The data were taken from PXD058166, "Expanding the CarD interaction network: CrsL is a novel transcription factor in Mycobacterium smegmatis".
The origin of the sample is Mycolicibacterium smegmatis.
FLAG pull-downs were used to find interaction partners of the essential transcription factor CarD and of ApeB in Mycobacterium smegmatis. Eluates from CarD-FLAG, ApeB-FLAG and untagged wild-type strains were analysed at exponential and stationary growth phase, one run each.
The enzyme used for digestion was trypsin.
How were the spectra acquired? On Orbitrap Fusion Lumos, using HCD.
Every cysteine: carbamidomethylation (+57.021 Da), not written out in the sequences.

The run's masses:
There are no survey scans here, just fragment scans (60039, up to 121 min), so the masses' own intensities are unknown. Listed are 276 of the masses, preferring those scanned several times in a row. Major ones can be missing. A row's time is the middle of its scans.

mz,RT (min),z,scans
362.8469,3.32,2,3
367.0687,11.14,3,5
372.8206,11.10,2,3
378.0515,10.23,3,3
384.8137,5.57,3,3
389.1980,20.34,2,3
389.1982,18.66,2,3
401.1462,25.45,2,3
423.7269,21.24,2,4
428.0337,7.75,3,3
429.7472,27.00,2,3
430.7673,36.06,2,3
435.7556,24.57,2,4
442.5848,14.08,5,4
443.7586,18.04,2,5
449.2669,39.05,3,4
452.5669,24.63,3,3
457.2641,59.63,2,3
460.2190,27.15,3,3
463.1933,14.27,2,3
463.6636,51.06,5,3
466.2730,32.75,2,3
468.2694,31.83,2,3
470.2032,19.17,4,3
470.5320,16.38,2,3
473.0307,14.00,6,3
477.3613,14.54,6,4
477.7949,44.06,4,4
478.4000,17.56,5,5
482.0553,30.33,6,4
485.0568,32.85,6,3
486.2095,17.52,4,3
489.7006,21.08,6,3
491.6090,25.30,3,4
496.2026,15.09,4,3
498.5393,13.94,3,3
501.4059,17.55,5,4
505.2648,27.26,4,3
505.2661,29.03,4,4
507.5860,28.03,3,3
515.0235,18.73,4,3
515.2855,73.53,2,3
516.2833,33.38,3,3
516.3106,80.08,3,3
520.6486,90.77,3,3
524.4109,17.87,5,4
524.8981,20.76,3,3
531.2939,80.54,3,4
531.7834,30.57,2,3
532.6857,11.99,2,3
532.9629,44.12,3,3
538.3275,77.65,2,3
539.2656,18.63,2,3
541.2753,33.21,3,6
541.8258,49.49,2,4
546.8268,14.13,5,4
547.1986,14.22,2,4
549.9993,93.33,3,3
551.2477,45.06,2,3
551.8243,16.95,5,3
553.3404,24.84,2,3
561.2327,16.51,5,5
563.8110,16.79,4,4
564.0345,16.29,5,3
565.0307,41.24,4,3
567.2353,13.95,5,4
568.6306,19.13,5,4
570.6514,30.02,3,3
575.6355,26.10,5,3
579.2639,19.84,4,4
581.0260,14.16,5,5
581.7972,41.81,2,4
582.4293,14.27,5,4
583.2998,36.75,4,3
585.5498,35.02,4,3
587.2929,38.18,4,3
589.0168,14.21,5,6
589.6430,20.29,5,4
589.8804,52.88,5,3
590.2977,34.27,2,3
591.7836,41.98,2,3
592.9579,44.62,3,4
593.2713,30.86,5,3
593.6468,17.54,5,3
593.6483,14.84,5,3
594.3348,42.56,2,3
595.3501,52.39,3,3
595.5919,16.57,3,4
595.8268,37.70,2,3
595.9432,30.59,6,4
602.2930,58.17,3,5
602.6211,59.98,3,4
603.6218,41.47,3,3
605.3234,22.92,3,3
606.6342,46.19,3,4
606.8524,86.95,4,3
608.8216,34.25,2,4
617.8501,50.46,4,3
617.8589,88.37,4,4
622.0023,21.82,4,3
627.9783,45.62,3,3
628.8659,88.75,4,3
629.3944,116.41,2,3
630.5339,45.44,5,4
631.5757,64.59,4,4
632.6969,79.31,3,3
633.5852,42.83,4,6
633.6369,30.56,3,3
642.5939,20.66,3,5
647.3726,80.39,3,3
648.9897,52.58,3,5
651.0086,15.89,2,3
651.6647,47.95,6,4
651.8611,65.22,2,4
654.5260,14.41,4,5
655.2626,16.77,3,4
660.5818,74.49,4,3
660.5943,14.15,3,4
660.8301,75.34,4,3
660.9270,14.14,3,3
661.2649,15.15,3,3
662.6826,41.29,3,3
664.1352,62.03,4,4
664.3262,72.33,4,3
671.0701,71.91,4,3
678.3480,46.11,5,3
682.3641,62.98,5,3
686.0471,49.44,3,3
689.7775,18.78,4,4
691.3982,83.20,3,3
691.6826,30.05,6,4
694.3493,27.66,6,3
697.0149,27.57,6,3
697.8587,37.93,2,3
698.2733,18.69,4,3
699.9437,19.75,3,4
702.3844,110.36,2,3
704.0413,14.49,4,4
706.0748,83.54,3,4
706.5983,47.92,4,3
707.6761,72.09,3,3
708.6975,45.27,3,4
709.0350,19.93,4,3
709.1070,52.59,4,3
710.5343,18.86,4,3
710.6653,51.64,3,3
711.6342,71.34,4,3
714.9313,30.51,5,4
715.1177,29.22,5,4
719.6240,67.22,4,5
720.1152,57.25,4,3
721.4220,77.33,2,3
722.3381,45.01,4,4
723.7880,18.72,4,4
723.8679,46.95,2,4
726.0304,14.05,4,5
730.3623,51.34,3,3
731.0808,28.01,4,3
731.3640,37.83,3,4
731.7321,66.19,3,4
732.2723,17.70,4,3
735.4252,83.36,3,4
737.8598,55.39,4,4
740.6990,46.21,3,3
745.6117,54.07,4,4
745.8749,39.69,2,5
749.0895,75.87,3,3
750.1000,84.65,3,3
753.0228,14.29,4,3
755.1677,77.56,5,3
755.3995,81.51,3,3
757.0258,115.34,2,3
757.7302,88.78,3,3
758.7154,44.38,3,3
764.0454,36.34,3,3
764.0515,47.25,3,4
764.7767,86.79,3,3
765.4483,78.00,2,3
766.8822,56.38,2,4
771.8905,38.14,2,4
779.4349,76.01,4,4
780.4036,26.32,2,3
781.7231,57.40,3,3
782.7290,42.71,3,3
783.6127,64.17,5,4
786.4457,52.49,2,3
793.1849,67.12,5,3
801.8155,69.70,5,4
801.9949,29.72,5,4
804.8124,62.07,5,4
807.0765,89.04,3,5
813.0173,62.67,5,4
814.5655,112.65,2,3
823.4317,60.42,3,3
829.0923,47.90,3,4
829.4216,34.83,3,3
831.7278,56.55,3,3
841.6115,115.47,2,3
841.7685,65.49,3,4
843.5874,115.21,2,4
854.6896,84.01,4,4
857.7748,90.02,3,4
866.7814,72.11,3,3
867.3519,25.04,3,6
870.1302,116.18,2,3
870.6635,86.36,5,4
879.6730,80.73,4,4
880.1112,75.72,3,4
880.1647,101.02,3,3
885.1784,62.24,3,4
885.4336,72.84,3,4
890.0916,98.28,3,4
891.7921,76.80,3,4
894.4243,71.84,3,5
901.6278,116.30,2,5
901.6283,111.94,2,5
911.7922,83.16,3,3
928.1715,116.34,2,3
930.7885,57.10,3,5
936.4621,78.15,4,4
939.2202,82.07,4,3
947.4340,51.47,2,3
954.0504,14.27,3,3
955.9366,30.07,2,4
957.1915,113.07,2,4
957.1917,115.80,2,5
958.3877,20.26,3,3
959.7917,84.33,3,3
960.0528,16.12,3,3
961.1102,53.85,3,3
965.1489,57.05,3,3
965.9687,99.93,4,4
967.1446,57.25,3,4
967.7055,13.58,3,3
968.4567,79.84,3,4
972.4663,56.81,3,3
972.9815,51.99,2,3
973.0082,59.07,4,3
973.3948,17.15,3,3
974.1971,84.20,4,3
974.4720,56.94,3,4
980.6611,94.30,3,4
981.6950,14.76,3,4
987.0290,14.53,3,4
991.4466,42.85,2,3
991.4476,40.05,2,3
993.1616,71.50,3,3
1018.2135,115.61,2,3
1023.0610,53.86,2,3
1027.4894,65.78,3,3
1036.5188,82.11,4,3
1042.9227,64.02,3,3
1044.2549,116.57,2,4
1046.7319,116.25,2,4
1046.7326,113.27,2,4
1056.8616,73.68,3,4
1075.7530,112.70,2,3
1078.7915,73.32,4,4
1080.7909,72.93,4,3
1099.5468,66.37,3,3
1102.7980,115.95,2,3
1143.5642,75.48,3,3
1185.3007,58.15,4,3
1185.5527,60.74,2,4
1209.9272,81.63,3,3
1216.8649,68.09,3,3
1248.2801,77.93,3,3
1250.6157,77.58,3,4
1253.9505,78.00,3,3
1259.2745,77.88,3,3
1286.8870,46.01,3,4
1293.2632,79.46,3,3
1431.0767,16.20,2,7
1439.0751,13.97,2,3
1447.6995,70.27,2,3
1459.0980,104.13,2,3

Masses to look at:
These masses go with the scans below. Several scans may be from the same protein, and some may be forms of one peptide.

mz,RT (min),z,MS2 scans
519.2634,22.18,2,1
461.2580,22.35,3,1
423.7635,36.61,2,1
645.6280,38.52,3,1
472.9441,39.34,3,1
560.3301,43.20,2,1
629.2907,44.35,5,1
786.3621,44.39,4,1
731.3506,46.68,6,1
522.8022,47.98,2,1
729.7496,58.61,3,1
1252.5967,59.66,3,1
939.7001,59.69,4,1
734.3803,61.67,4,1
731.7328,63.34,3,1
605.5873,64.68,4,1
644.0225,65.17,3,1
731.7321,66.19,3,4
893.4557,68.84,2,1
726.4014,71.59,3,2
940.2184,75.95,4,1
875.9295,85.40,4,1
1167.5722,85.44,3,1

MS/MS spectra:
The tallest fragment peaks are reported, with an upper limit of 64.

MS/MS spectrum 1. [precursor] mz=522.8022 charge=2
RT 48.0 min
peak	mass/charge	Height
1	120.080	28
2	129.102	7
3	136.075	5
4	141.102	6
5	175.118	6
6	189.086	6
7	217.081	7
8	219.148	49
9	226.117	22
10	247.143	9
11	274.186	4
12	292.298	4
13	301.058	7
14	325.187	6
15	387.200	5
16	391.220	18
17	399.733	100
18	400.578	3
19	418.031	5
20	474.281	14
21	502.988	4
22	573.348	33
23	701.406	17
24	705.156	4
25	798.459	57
Fragment assignments: 175.118: y1 +R, 474.281: y3 +LW, 573.348: y4 +V, 701.406: y5 +Q, 798.459: y6 +P, 399.733: y6^2, 247.143: b2 +FV, 391.220: y6-17^2, 219.148: a2, 226.117: int(PQ), 325.187: int(VPQ), 120.080: imm F
ID: FVPQVLWR
Match probability: 99%
From: Short chain dehydrogenase (MSMEG_3879, A0QZ32)

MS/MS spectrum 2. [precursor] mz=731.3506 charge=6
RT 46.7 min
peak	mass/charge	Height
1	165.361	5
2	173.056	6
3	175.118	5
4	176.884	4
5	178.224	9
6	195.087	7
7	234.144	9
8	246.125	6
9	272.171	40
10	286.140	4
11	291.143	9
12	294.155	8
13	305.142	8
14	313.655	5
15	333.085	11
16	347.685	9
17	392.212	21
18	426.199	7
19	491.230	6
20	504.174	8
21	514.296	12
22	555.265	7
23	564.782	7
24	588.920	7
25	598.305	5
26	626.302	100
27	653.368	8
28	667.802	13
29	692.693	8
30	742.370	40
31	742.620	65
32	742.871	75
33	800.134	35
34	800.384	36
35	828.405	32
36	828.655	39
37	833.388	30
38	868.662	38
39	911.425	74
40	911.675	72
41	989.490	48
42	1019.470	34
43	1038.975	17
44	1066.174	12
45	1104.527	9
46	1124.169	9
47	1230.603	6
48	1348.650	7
Fragment assignments: 175.118: y1 +R, 272.171: y2 +P, 514.296: y4 +LE, 564.782: y10^2, 989.490: y25^3, 1066.174: y27^3 +DD, 195.087: b2 +GH, 294.155: b3 +V, 555.265: b5 +FN, 626.302: b6 +A, 313.655: b6^2, 911.425: b9 +LGD, 305.142: b6-17^2, 598.305: a6, 286.140: int(LGD), 333.085: int(GDC), 504.174: int(DCLD)
ID: GHVFNALGDCLDDPGYGKDFEHWSIHRKPPAFSDLEPR picked at isotope +3
Match probability: 90%
From: ATP synthase subunit beta (atpD, A0R200)

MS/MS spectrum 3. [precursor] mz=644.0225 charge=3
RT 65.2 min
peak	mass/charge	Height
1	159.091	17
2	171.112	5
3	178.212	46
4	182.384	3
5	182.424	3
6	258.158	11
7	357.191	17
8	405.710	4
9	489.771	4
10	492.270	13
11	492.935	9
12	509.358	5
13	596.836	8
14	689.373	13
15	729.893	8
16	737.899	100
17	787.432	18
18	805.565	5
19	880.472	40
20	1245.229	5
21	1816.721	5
Fragment assignments: 689.373: y11^2, 737.899: y12^2 +P, 787.432: y13^2 +V, 880.472: y14^2 +W, 171.112: b2 +AV, 357.191: b3 +W, 258.158: y2-18, 159.091: imm W
ID: AVWVPWVIRPMAFTTR
Match probability: 90%
From: Short chain dehydrogenase (MSMEG_3879, A0QZ32)

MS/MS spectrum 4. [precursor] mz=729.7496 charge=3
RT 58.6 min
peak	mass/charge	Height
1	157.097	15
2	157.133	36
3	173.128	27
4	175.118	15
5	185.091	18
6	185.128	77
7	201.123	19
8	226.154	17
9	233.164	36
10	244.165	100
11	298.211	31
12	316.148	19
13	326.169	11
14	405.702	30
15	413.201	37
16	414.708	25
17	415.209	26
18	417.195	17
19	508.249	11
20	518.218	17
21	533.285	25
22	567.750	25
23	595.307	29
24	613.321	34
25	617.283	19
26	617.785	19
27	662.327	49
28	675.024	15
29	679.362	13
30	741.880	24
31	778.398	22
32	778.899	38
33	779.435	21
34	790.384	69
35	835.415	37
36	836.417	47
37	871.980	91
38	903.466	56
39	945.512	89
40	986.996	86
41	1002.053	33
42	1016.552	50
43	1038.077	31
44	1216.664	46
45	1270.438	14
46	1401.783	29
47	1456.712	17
Fragment assignments: 175.118: y1 +R, 533.285: y4 +MIN, 662.327: y5 +E, 790.384: y6 +Q, 903.466: y7 +I, 1016.552: y8 +L, 1216.664: y10 +TV, 1401.783: y12 +GK, 779.435: y14^2 +GV, 871.980: y17^2 +GGA, 945.512: y18^2 +F, 1002.053: y19^2 +L, 185.128: b2 +IA, 298.211: b3 +L, 157.133: a2, 157.097: int(GV), 173.128: int(TV-28), 201.123: int(TV)
ID: IALFGGAGVGKTVLIQEMINR
Match probability: 99%
From: ATP synthase subunit beta (atpD, A0R200)

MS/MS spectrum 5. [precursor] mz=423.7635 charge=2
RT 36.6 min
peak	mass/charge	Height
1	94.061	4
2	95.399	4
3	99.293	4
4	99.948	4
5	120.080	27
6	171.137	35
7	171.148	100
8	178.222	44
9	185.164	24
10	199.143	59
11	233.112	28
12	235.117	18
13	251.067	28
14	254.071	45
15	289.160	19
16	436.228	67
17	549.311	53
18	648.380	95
Fragment assignments: 289.160: y3 +GGR, 436.228: y4 +F, 549.311: y5 +I, 648.380: y6 +V, 199.143: b2 +VV, 171.148: a2, 120.080: imm F
ID: VVVIFGGR
Match probability: 99%
From: Short chain dehydrogenase (MSMEG_3879, A0QZ32)

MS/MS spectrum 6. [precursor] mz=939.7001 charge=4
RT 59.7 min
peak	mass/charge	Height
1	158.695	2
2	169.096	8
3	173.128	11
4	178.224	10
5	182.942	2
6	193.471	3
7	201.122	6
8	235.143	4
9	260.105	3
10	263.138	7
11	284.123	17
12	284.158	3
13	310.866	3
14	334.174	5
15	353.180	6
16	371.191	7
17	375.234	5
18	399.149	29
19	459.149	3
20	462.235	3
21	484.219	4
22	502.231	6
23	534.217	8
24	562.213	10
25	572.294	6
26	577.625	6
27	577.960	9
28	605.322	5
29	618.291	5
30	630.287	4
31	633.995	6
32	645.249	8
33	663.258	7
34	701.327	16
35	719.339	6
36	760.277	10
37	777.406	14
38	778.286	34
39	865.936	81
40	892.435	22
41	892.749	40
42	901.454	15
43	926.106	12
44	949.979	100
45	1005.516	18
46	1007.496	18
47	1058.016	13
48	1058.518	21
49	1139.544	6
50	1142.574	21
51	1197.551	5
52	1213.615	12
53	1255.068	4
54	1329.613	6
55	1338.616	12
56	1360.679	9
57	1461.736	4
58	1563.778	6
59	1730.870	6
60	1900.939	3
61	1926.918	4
Fragment assignments: 375.234: y3 +LSR, 605.322: y5 +TE, 777.406: y7 +AT, 892.435: y8 +D, 1005.516: y9 +L, 1142.574: y10 +H, 1213.615: y11 +A, 1360.679: y12 +F, 1461.736: y13 +T, 1730.870: y16 +PAT, 865.936: y16^2, 577.625: y16^3, 901.454: y17^2 +A, 949.979: y18^2 +P, 1007.496: y19^2 +D, 1058.016: y20^2 +T, 1139.544: y21^2 +Y, 1338.616: y25^2, 892.749: y25^3, 201.122: b2 +SI, 719.339: b7, 1329.613: y25-18^2, 284.158: b3-18, 371.191: b4-18, 502.231: b5-18, 630.287: b6-18, 701.327: b7-18, 173.128: a2, 169.096: int(PA), 235.143: int(VY-28), 260.105: int(MQ), 263.138: int(VY), 284.123: int(PAD), 334.174: int(AVY), 399.149: int(PADD), 462.235: int(QAVY), 562.213: int(PADDY), 663.258: int(PADDYT), 577.960: y16^3 M+1, 1058.518: y20^2 M+1
ID: SITSMQAVYVPADDYTDPAPATTFAHLDATTELSR
Match probability: 99%
From: ATP synthase subunit beta (atpD, A0R200)

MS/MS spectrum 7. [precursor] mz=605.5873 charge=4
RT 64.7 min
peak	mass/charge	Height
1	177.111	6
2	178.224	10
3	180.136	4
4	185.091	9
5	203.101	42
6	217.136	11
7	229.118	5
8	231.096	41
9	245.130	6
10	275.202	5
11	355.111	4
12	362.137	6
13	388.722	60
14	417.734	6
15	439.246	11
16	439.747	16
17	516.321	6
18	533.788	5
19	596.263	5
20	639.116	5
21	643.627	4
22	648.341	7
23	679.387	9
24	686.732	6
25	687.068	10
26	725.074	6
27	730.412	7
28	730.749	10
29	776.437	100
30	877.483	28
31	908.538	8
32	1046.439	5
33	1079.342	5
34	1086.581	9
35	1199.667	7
Fragment assignments: 516.321: y5, 679.387: y6 +Y, 776.437: y7 +P, 388.722: y7^2, 877.483: y8 +T, 439.246: y8^2, 908.538: y17^2, 686.732: y19^3 +LE, 730.412: y20^3 +M, 231.096: b2 +TE, 362.137: b3 +M, 203.101: a2, 217.136: int(ML-28), 229.118: int(DL), 245.130: int(ML), 687.068: y19^3 M+1, 730.749: y20^3 M+1
ID: TEMLETGLKVVDLLTPYVRGGK
Match probability: 90%
From: ATP synthase subunit beta (atpD, A0R200)

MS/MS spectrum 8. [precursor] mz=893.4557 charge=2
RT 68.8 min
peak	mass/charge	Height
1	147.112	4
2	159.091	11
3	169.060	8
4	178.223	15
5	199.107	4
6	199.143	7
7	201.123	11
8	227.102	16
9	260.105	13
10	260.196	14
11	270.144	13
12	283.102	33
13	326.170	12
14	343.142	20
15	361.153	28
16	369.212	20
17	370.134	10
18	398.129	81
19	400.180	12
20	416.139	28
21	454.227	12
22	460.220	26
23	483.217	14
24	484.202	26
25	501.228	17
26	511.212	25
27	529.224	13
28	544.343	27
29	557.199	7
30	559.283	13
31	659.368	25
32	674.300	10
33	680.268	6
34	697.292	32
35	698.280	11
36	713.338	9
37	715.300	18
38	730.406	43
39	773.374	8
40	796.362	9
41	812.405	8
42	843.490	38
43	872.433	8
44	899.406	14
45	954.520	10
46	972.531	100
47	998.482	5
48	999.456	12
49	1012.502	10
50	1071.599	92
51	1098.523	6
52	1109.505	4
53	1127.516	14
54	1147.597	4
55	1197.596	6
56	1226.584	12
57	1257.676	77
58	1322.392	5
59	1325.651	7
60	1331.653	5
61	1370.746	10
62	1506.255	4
Fragment assignments: 147.112: y1 +K, 260.196: y2 +L, 544.343: y5 +ANV, 659.368: y6 +D, 730.406: y7 +A, 843.490: y8 +L, 972.531: y9 +E, 1071.599: y10 +V, 1257.676: y11 +W, 416.139: b4, 529.224: b5 +L, 715.300: b6 +W, 954.520: y9-18, 169.060: b2-18, 283.102: b3-18, 398.129: b4-18, 511.212: b5-18, 697.292: b6-18, 698.280: b6-17, 796.362: b7-18, 501.228: a5, 400.180: int(GNDL), 159.091: imm W
ID: EGNDLWVELADANVLK
Match probability: 99%
From: ATP synthase subunit beta (atpD, A0R200)

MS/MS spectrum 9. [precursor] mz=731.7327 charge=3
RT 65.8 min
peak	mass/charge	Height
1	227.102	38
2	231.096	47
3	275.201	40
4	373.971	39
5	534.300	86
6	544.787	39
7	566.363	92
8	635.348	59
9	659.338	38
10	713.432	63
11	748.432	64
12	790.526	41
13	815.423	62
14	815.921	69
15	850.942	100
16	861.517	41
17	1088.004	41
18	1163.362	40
Fragment assignments: 534.300: y4, 635.348: y5 +T, 748.432: y6 +L, 861.517: y7 +L, 231.096: b2 +TE
ID: TEM(+15.99)LETGLKVVDLLTPYVR
Match probability: 90%
From: ATP synthase subunit beta (atpD, A0R200)

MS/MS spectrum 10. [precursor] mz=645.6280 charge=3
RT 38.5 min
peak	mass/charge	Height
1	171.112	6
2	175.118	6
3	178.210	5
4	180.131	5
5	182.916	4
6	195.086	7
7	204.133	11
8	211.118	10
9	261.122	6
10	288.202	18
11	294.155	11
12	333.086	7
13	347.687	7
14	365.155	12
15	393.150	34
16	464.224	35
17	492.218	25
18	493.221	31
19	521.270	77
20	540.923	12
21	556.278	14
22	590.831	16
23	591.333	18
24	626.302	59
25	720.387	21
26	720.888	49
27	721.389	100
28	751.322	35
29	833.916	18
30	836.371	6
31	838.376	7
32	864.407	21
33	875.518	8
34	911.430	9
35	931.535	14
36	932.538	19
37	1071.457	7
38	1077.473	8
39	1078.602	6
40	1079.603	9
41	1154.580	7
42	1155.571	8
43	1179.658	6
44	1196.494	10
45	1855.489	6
Fragment assignments: 204.133: y2 +GK, 521.270: y5 +PGY, 751.322: y7 +DD, 864.407: y8 +L, 1196.494: y11 +GDC, 195.086: b2 +GH, 294.155: b3 +V, 626.302: b6 +FNA, 911.430: b9 +LGD, 1071.457: b10 +C, 171.112: int(LG), 333.086: int(GDC)
ID: GHVFNALGDCLDDPGYGK
Match probability: 99%
From: ATP synthase subunit beta (atpD, A0R200)

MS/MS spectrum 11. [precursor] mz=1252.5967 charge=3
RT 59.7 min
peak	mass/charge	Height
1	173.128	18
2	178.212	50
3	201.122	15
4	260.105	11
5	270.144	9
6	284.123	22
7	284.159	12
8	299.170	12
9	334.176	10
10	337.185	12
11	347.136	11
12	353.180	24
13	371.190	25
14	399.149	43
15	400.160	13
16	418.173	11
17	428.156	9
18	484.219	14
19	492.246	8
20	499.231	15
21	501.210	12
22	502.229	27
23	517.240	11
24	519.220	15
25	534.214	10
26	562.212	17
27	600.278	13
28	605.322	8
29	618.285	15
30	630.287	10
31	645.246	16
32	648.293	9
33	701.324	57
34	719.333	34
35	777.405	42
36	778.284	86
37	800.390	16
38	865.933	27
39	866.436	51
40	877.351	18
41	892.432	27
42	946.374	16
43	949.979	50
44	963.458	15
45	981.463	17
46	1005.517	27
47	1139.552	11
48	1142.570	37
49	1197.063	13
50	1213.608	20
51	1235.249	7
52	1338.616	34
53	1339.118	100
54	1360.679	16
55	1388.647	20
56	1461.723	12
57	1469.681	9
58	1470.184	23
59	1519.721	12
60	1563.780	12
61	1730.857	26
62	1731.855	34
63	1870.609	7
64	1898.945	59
Same neutral mass as scan 6, at another charge and at about the same time. Shared peaks include scan 6's y11, y12, y13, y16, y16^2, y18^2, y21^2 and y25^2.
Fragment assignments: 605.322: y5, 777.405: y7 +AT, 892.432: y8 +D, 1005.517: y9 +L, 1142.570: y10 +H, 1213.608: y11 +A, 1360.679: y12 +F, 1461.723: y13 +T, 1730.857: y16 +PAT, 865.933: y16^2, 1898.945: y18 +PA, 949.979: y18^2, 1139.552: y21^2 +YTD, 1197.063: y22^2 +D, 1338.616: y25^2 +PAD, 1469.681: y27^2 +YV, 201.122: b2 +SI, 648.293: b6, 719.333: b7 +A, 981.463: b9 +VY, 284.159: b3-18, 371.190: b4-18, 502.229: b5-18, 630.287: b6-18, 701.324: b7-18, 800.390: b8-18, 963.458: b9-18, 173.128: a2, 260.105: int(MQ), 270.144: int(PAT), 284.123: int(PAD), 299.170: int(QAV), 334.176: int(AVY), 337.185: int(PAPA), 347.136: int(SMQ), 399.149: int(PADD), 418.173: int(SMQA), 562.212: int(PADDY), 866.436: y16^2 M+1, 1339.118: y25^2 M+1, 1470.184: y27^2 M+1, 1731.855: y16 M+1
ID: SITSMQAVYVPADDYTDPAPATTFAHLDATTELSR
Match probability: 99%
From: ATP synthase subunit beta (atpD, A0R200)

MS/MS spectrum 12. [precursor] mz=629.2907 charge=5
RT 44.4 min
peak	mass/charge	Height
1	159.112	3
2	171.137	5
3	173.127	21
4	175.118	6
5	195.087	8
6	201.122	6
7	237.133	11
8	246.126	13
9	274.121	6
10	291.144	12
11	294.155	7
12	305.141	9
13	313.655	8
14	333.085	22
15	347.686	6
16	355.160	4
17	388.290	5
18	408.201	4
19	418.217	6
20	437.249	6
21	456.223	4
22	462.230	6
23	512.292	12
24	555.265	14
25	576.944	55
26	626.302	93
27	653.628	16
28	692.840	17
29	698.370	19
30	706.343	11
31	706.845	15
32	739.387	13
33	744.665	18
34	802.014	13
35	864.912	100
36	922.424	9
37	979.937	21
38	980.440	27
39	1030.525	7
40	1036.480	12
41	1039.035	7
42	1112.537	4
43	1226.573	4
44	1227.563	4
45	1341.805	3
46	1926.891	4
Relative to scan 10, this peptide measures about 1207.55 Da heavier. Shared peaks include that scan's b2, b3 and b6.
Fragment assignments: 175.118: y1 +R, 512.292: y4 +SIH, 698.370: y5 +W, 418.217: y6^2 +H, 1226.573: y9 +DFE, 706.343: y11^2 +GK, 864.912: y14^2 +PGY, 576.944: y14^3, 922.424: y15^2 +D, 979.937: y16^2 +D, 653.628: y16^3, 1036.480: y17^2 +L, 744.665: y18^3 +C, 802.014: y20^3 +GD, 195.087: b2 +GH, 294.155: b3 +V, 555.265: b5 +FN, 626.302: b6 +A, 313.655: b6^2, 739.387: b7 +L, 456.223: b9^2 +GD, 305.141: b6-17^2, 173.127: int(SI-28), 201.122: int(SI), 237.133: int(HV), 246.126: int(CL-28), 274.121: int(CL), 333.085: int(GDC), 706.845: y11^2 M+1, 980.440: y16^2 M+1
ID: GHVFNALGDCLDDPGYGKDFEHWSIHR
Match probability: 99%
From: ATP synthase subunit beta (atpD, A0R200)

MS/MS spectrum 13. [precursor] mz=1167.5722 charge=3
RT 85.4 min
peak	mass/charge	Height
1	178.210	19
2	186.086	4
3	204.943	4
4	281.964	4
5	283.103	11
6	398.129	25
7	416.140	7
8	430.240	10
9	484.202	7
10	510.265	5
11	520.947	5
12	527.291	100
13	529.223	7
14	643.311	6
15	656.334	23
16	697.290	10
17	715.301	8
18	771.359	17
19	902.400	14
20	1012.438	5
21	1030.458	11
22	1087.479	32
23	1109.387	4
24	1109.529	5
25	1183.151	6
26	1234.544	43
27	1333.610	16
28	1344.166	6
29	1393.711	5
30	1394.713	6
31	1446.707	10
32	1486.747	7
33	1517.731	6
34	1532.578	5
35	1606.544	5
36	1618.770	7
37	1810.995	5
Compared with scan 8, this peptide measures about 1714.80 Da heavier. The peaks in common include scan 8's b4, b5 and b6.
Fragment assignments: 430.240: y4, 527.291: y5 +P, 656.334: y6 +E, 771.359: y7 +D, 902.400: y8 +M, 1030.458: y9 +Q, 1087.479: y10 +G, 1234.544: y11 +F, 1333.610: y12 +V, 1446.707: y13 +L, 1517.731: y14 +A, 1618.770: y15 +T, 1344.166: y25^2, 1393.711: y26^2 +V, 1486.747: y27^2 +W, 416.140: b4, 529.223: b5 +L, 715.301: b6 +W, 510.265: y5-17, 1012.438: y9-18, 283.103: b3-18, 398.129: b4-18, 697.290: b6-18, 1109.529: b10-18, 186.086: int(AN)
ID: EGNDLWVELADANVLKDTALVFGQMDEPPGTR
Match probability: 99%
From: ATP synthase subunit beta (atpD, A0R200)

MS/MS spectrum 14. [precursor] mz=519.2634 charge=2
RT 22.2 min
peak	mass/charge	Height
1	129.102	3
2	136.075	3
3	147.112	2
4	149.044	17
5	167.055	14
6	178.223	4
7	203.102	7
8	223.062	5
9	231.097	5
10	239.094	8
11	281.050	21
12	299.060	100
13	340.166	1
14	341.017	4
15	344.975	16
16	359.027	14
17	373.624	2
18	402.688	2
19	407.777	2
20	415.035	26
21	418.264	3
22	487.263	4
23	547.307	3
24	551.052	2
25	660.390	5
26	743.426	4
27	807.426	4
Fragment assignments: 147.112: y1 +K, 418.264: y4 +TGL, 547.307: y5 +E, 660.390: y6 +L, 807.426: y7 +M(+15.99), 231.097: b2 +TE, 129.102: y1-18, 743.426: y7-64, 203.102: a2, 487.263: precursor-64^2
ID: TEM(+15.99)LETGLK
Match probability: 90%
From: ATP synthase subunit beta (atpD, A0R200)

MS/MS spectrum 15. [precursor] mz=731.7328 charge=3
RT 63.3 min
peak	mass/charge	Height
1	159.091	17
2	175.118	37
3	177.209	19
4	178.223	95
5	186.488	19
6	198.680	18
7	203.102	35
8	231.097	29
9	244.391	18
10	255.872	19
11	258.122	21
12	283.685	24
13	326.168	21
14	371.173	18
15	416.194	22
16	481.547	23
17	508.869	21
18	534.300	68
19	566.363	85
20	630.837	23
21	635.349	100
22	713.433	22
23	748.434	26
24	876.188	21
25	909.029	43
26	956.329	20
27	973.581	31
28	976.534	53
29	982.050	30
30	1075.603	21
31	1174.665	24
Same precursor as scan 9, but 2 min earlier. Recurring here: that scan's b2, y4, y5 and y6.
Fragment assignments: 175.118: y1 +R, 534.300: y4 +PYV, 635.349: y5 +T, 748.434: y6 +L, 976.534: y8 +DL, 1075.603: y9 +V, 1174.665: y10 +V, 982.050: y17^2, 231.097: b2 +TE, 203.102: a2
ID: TEM(+15.99)LETGLKVVDLLTPYVR
Match probability: 90%
From: ATP synthase subunit beta (atpD, A0R200)

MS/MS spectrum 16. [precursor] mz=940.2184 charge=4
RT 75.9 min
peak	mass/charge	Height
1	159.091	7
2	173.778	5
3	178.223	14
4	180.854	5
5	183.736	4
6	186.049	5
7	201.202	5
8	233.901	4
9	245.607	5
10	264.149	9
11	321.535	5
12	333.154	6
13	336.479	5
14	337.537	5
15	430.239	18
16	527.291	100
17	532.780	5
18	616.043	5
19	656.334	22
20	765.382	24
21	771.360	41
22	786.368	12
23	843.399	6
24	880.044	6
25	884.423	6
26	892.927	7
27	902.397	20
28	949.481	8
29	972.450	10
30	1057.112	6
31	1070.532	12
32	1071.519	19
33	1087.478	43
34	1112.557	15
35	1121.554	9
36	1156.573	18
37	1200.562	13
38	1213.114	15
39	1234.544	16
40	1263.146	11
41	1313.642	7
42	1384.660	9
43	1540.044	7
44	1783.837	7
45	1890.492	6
Relative to scan 13, the neutral mass is about 257.15 Da heavier. Shared peaks include scan 13's y4, y5, y6, y7, y8, y10 and y11. Moved by the same mass: that scan's b5 to 786.368 (b7 here), b6 to 972.450 (b8 here).
Fragment assignments: 430.239: y4, 527.291: y5 +P, 264.149: y5^2, 656.334: y6 +E, 771.360: y7 +D, 902.397: y8 +M, 1087.478: y10 +GQ, 1234.544: y11 +F, 786.368: b7, 972.450: b8 +W, 1071.519: b9 +V, 1200.562: b10 +E, 1313.642: b11 +L, 1783.837: b16, 1070.532: b19^2 +LKD, 1156.573: b21^2 +TA, 1213.114: b22^2 +L, 1121.554: y21-17^2, 333.154: int(FGQ), 159.091: imm W
ID: TREGNDLWVELADANVLKDTALVFGQMDEPPGTR
Match probability: 99%
From: ATP synthase subunit beta (atpD, A0R200)

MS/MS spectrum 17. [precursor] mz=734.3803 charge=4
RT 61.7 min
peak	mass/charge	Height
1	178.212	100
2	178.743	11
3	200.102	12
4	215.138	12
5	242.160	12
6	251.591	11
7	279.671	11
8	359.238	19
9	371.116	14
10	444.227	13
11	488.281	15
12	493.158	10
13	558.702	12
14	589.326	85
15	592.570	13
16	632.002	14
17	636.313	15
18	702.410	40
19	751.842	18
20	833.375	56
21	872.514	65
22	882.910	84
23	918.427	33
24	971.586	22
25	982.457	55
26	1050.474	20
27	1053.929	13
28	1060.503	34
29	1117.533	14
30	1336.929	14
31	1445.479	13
Fragment assignments: 359.238: y3 +LAR, 488.281: y4 +E, 589.326: y5 +T, 702.410: y6 +L, 872.514: y8 +GL, 971.586: y9 +V, 1050.474: b11, 751.842: b15^2, 833.375: b16^2 +Y, 882.910: b17^2 +V, 918.427: b18^2 +A, 982.457: b19^2 +Q, 1060.503: b21^2 +VG, 200.102: int(AQ), 215.138: int(LT)
ID: AEDDAAHAVAVVHTDYVAQVGLLTELAR
Match probability: 90%
From: Short chain dehydrogenase (MSMEG_3879, A0QZ32)

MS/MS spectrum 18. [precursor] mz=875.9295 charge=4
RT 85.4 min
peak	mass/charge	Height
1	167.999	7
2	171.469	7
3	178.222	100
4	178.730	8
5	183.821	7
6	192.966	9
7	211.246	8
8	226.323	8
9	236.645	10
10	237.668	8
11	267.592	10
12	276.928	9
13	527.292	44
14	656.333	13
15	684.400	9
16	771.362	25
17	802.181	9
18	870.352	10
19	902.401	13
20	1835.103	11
Same neutral mass as scan 13, at another charge and at about the same time. Recurring here: scan 13's y5, y6, y7 and y8.
Fragment assignments: 527.292: y5, 656.333: y6 +E, 771.362: y7 +D, 902.401: y8 +M
ID: EGNDLWVELADANVLKDTALVFGQMDEPPGTR
Match probability: 60%
Next best: something unlisted, probability 40%
From: ATP synthase subunit beta (atpD, A0R200), if the peptide is right

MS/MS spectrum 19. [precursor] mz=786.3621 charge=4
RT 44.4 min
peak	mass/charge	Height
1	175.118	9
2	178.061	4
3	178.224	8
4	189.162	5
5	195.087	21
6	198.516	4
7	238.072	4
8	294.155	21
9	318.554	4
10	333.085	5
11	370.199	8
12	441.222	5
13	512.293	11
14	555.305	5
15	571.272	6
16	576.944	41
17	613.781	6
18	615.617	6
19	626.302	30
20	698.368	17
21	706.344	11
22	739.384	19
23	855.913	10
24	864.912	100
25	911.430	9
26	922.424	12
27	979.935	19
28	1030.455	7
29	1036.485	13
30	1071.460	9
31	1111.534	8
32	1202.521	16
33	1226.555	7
Same neutral mass as scan 12, in a different charge state and at about the same time. Shared peaks include scan 12's y5, y9, y11^2, y14^2, y14^3, y15^2, y16^2 and y17^2.
Fragment assignments: 175.118: y1 +R, 512.293: y4 +SIH, 698.368: y5 +W, 1111.534: y8 +FEH, 1226.555: y9 +D, 613.781: y9^2, 706.344: y11^2 +GK, 864.912: y14^2 +PGY, 576.944: y14^3, 922.424: y15^2 +D, 979.935: y16^2 +D, 1036.485: y17^2 +L, 1202.521: y20^2 +GDC, 195.087: b2 +GH, 294.155: b3 +V, 441.222: b4 +F, 626.302: b6 +NA, 739.384: b7 +L, 370.199: b7^2, 911.430: b9 +GD, 1071.460: b10 +C, 855.913: y14-18^2, 333.085: int(GDC)
ID: GHVFNALGDCLDDPGYGKDFEHWSIHR
Match probability: 99%
From: ATP synthase subunit beta (atpD, A0R200)

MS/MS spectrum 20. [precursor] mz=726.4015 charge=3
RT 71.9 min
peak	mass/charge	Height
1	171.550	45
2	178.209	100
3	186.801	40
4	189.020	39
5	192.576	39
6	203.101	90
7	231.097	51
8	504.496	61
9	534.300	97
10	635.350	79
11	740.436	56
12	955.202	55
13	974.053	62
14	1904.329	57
Against scan 9, the neutral mass is about 15.99 Da lighter. Shared peaks include that scan's b2, y4 and y5.
Fragment assignments: 534.300: y4, 635.350: y5 +T, 974.053: y17^2, 231.097: b2 +TE, 203.101: a2
ID: TEMLETGLKVVDLLTPYVR
Match probability: 60%
Next best: something unlisted, probability 40%
From: ATP synthase subunit beta (atpD, A0R200), if the peptide is right

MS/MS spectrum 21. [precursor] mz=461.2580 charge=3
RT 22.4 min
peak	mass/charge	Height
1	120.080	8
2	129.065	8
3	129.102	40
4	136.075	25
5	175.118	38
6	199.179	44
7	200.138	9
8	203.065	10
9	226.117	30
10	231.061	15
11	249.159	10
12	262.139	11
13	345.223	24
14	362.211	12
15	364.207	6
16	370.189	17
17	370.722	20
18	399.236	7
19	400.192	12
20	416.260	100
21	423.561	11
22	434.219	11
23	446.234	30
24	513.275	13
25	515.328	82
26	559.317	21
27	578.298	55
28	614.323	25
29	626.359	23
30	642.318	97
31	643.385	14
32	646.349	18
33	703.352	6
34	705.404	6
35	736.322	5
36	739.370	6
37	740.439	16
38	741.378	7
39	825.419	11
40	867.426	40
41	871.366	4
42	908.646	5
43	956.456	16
Fragment assignments: 175.118: y1 +R, 345.223: y3 +AV, 416.260: y4 +A, 515.328: y5 +V, 643.385: y6 +Q, 740.439: y7 +P, 370.722: y7^2, 129.065: b2 +GA, 400.192: b4 +DR, 513.275: b5 +L, 642.318: b6 +E, 739.370: b7 +P, 370.189: b7^2, 867.426: b8 +Q, 434.219: b8^2, 399.236: y4-17, 626.359: y6-17, 362.211: y7-17^2, 614.323: a6, 226.117: int(PQ)
ID: GADRLEPQVAAVR
Match probability: 99%
From: Short chain dehydrogenase (MSMEG_3879, A0QZ32)

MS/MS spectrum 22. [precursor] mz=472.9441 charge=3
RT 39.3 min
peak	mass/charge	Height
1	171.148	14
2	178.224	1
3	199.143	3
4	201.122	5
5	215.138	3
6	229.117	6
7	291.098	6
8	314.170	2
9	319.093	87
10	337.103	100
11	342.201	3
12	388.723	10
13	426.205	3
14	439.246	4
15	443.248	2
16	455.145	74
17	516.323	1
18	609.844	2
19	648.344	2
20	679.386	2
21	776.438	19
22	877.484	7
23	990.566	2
Against scan 7, the neutral mass is about 1002.51 Da lighter. Shared peaks include scan 7's y5, y6, y7, y7^2, y8 and y8^2.
Fragment assignments: 516.323: y5, 679.386: y6 +Y, 776.438: y7 +P, 388.723: y7^2, 877.484: y8 +T, 439.246: y8^2, 990.566: y9 +L, 609.844: y11^2 +DL, 199.143: b2 +VV, 314.170: b3 +D, 171.148: a2
ID: VVDLLTPYVRGGK
Match probability: 99%
From: ATP synthase subunit beta (atpD, A0R200)

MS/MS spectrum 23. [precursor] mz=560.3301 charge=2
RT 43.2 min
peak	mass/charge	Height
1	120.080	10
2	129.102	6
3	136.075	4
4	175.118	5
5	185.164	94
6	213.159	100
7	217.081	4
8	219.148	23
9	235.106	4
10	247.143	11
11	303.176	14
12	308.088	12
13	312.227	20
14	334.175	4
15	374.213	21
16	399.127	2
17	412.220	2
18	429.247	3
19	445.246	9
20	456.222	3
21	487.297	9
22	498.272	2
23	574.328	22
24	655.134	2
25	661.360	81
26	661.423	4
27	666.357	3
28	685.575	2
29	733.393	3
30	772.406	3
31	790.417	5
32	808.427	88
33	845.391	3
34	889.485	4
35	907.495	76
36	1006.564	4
Fragment assignments: 175.118: y1 +R, 303.176: y3 +GA, 374.213: y4 +A, 487.297: y5 +I, 574.328: y6 +S, 661.360: y7 +S, 808.427: y8 +F, 907.495: y9 +V, 1006.564: y10 +V, 213.159: b2 +LV, 312.227: b3 +V, 790.417: y8-18, 889.485: y9-18, 445.246: y9-18^2, 185.164: a2, 219.148: int(VF-28), 235.106: int(FS), 247.143: int(VF), 334.175: int(VFS), 120.080: imm F
ID: LVVFSSIAGAR
Match probability: 99%
From: Short chain dehydrogenase (MSMEG_3879, A0QZ32)

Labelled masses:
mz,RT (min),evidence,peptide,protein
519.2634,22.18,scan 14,TEM(+15.99)LETGLK,atpD
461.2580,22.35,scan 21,GADRLEPQVAAVR,Short chain dehydrogenase (A0QZ32)
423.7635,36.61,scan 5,VVVIFGGR,Short chain dehydrogenase (A0QZ32)
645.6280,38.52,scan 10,GHVFNALGDCLDDPGYGK,atpD
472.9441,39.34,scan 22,VVDLLTPYVRGGK,atpD
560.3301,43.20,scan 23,LVVFSSIAGAR,Short chain dehydrogenase (A0QZ32)
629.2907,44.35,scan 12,GHVFNALGDCLDDPGYGKDFEHWSIHR,atpD
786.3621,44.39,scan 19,GHVFNALGDCLDDPGYGKDFEHWSIHR,atpD
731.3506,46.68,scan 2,GHVFNALGDCLDDPGYGKDFEHWSIHRKPPAFSDLEPR picked at isotope +3,atpD
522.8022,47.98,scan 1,FVPQVLWR,Short chain dehydrogenase (A0QZ32)
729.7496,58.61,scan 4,IALFGGAGVGKTVLIQEMINR,atpD
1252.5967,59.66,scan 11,SITSMQAVYVPADDYTDPAPATTFAHLDATTELSR,atpD
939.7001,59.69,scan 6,SITSMQAVYVPADDYTDPAPATTFAHLDATTELSR,atpD
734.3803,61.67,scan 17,AEDDAAHAVAVVHTDYVAQVGLLTELAR,Short chain dehydrogenase (A0QZ32)
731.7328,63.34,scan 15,TEM(+15.99)LETGLKVVDLLTPYVR,atpD
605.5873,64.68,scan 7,TEMLETGLKVVDLLTPYVRGGK,atpD
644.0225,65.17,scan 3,AVWVPWVIRPMAFTTR,Short chain dehydrogenase (A0QZ32)
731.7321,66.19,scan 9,TEM(+15.99)LETGLKVVDLLTPYVR,atpD
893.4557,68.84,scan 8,EGNDLWVELADANVLK,atpD
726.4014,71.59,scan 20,TEMLETGLKVVDLLTPYVR (uncertain),"atpD, if the peptide is right"
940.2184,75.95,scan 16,TREGNDLWVELADANVLKDTALVFGQMDEPPGTR,atpD
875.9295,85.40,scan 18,EGNDLWVELADANVLKDTALVFGQMDEPPGTR (uncertain),"atpD, if the peptide is right"
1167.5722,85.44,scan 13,EGNDLWVELADANVLKDTALVFGQMDEPPGTR,atpD

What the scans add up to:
- Scans 1, 3, 5, 17, 21 and 23: 6 peptides of Short chain dehydrogenase (MSMEG_3879, A0QZ32). These scans cover residues 11-18, 41-53, 103-130, 140-150 and 225-248 of its 252 residues.
- Scans 2, 4, 6, 7, 8, 9, 10, 11, 12, 13, 14, 15, 16, 19 and 22: 12 peptides of ATP synthase subunit beta (atpD, A0R200). These scans cover residues 96-176, 194-227 and 301-335 of its 475 residues. Scans 18 and 20 may belong here too.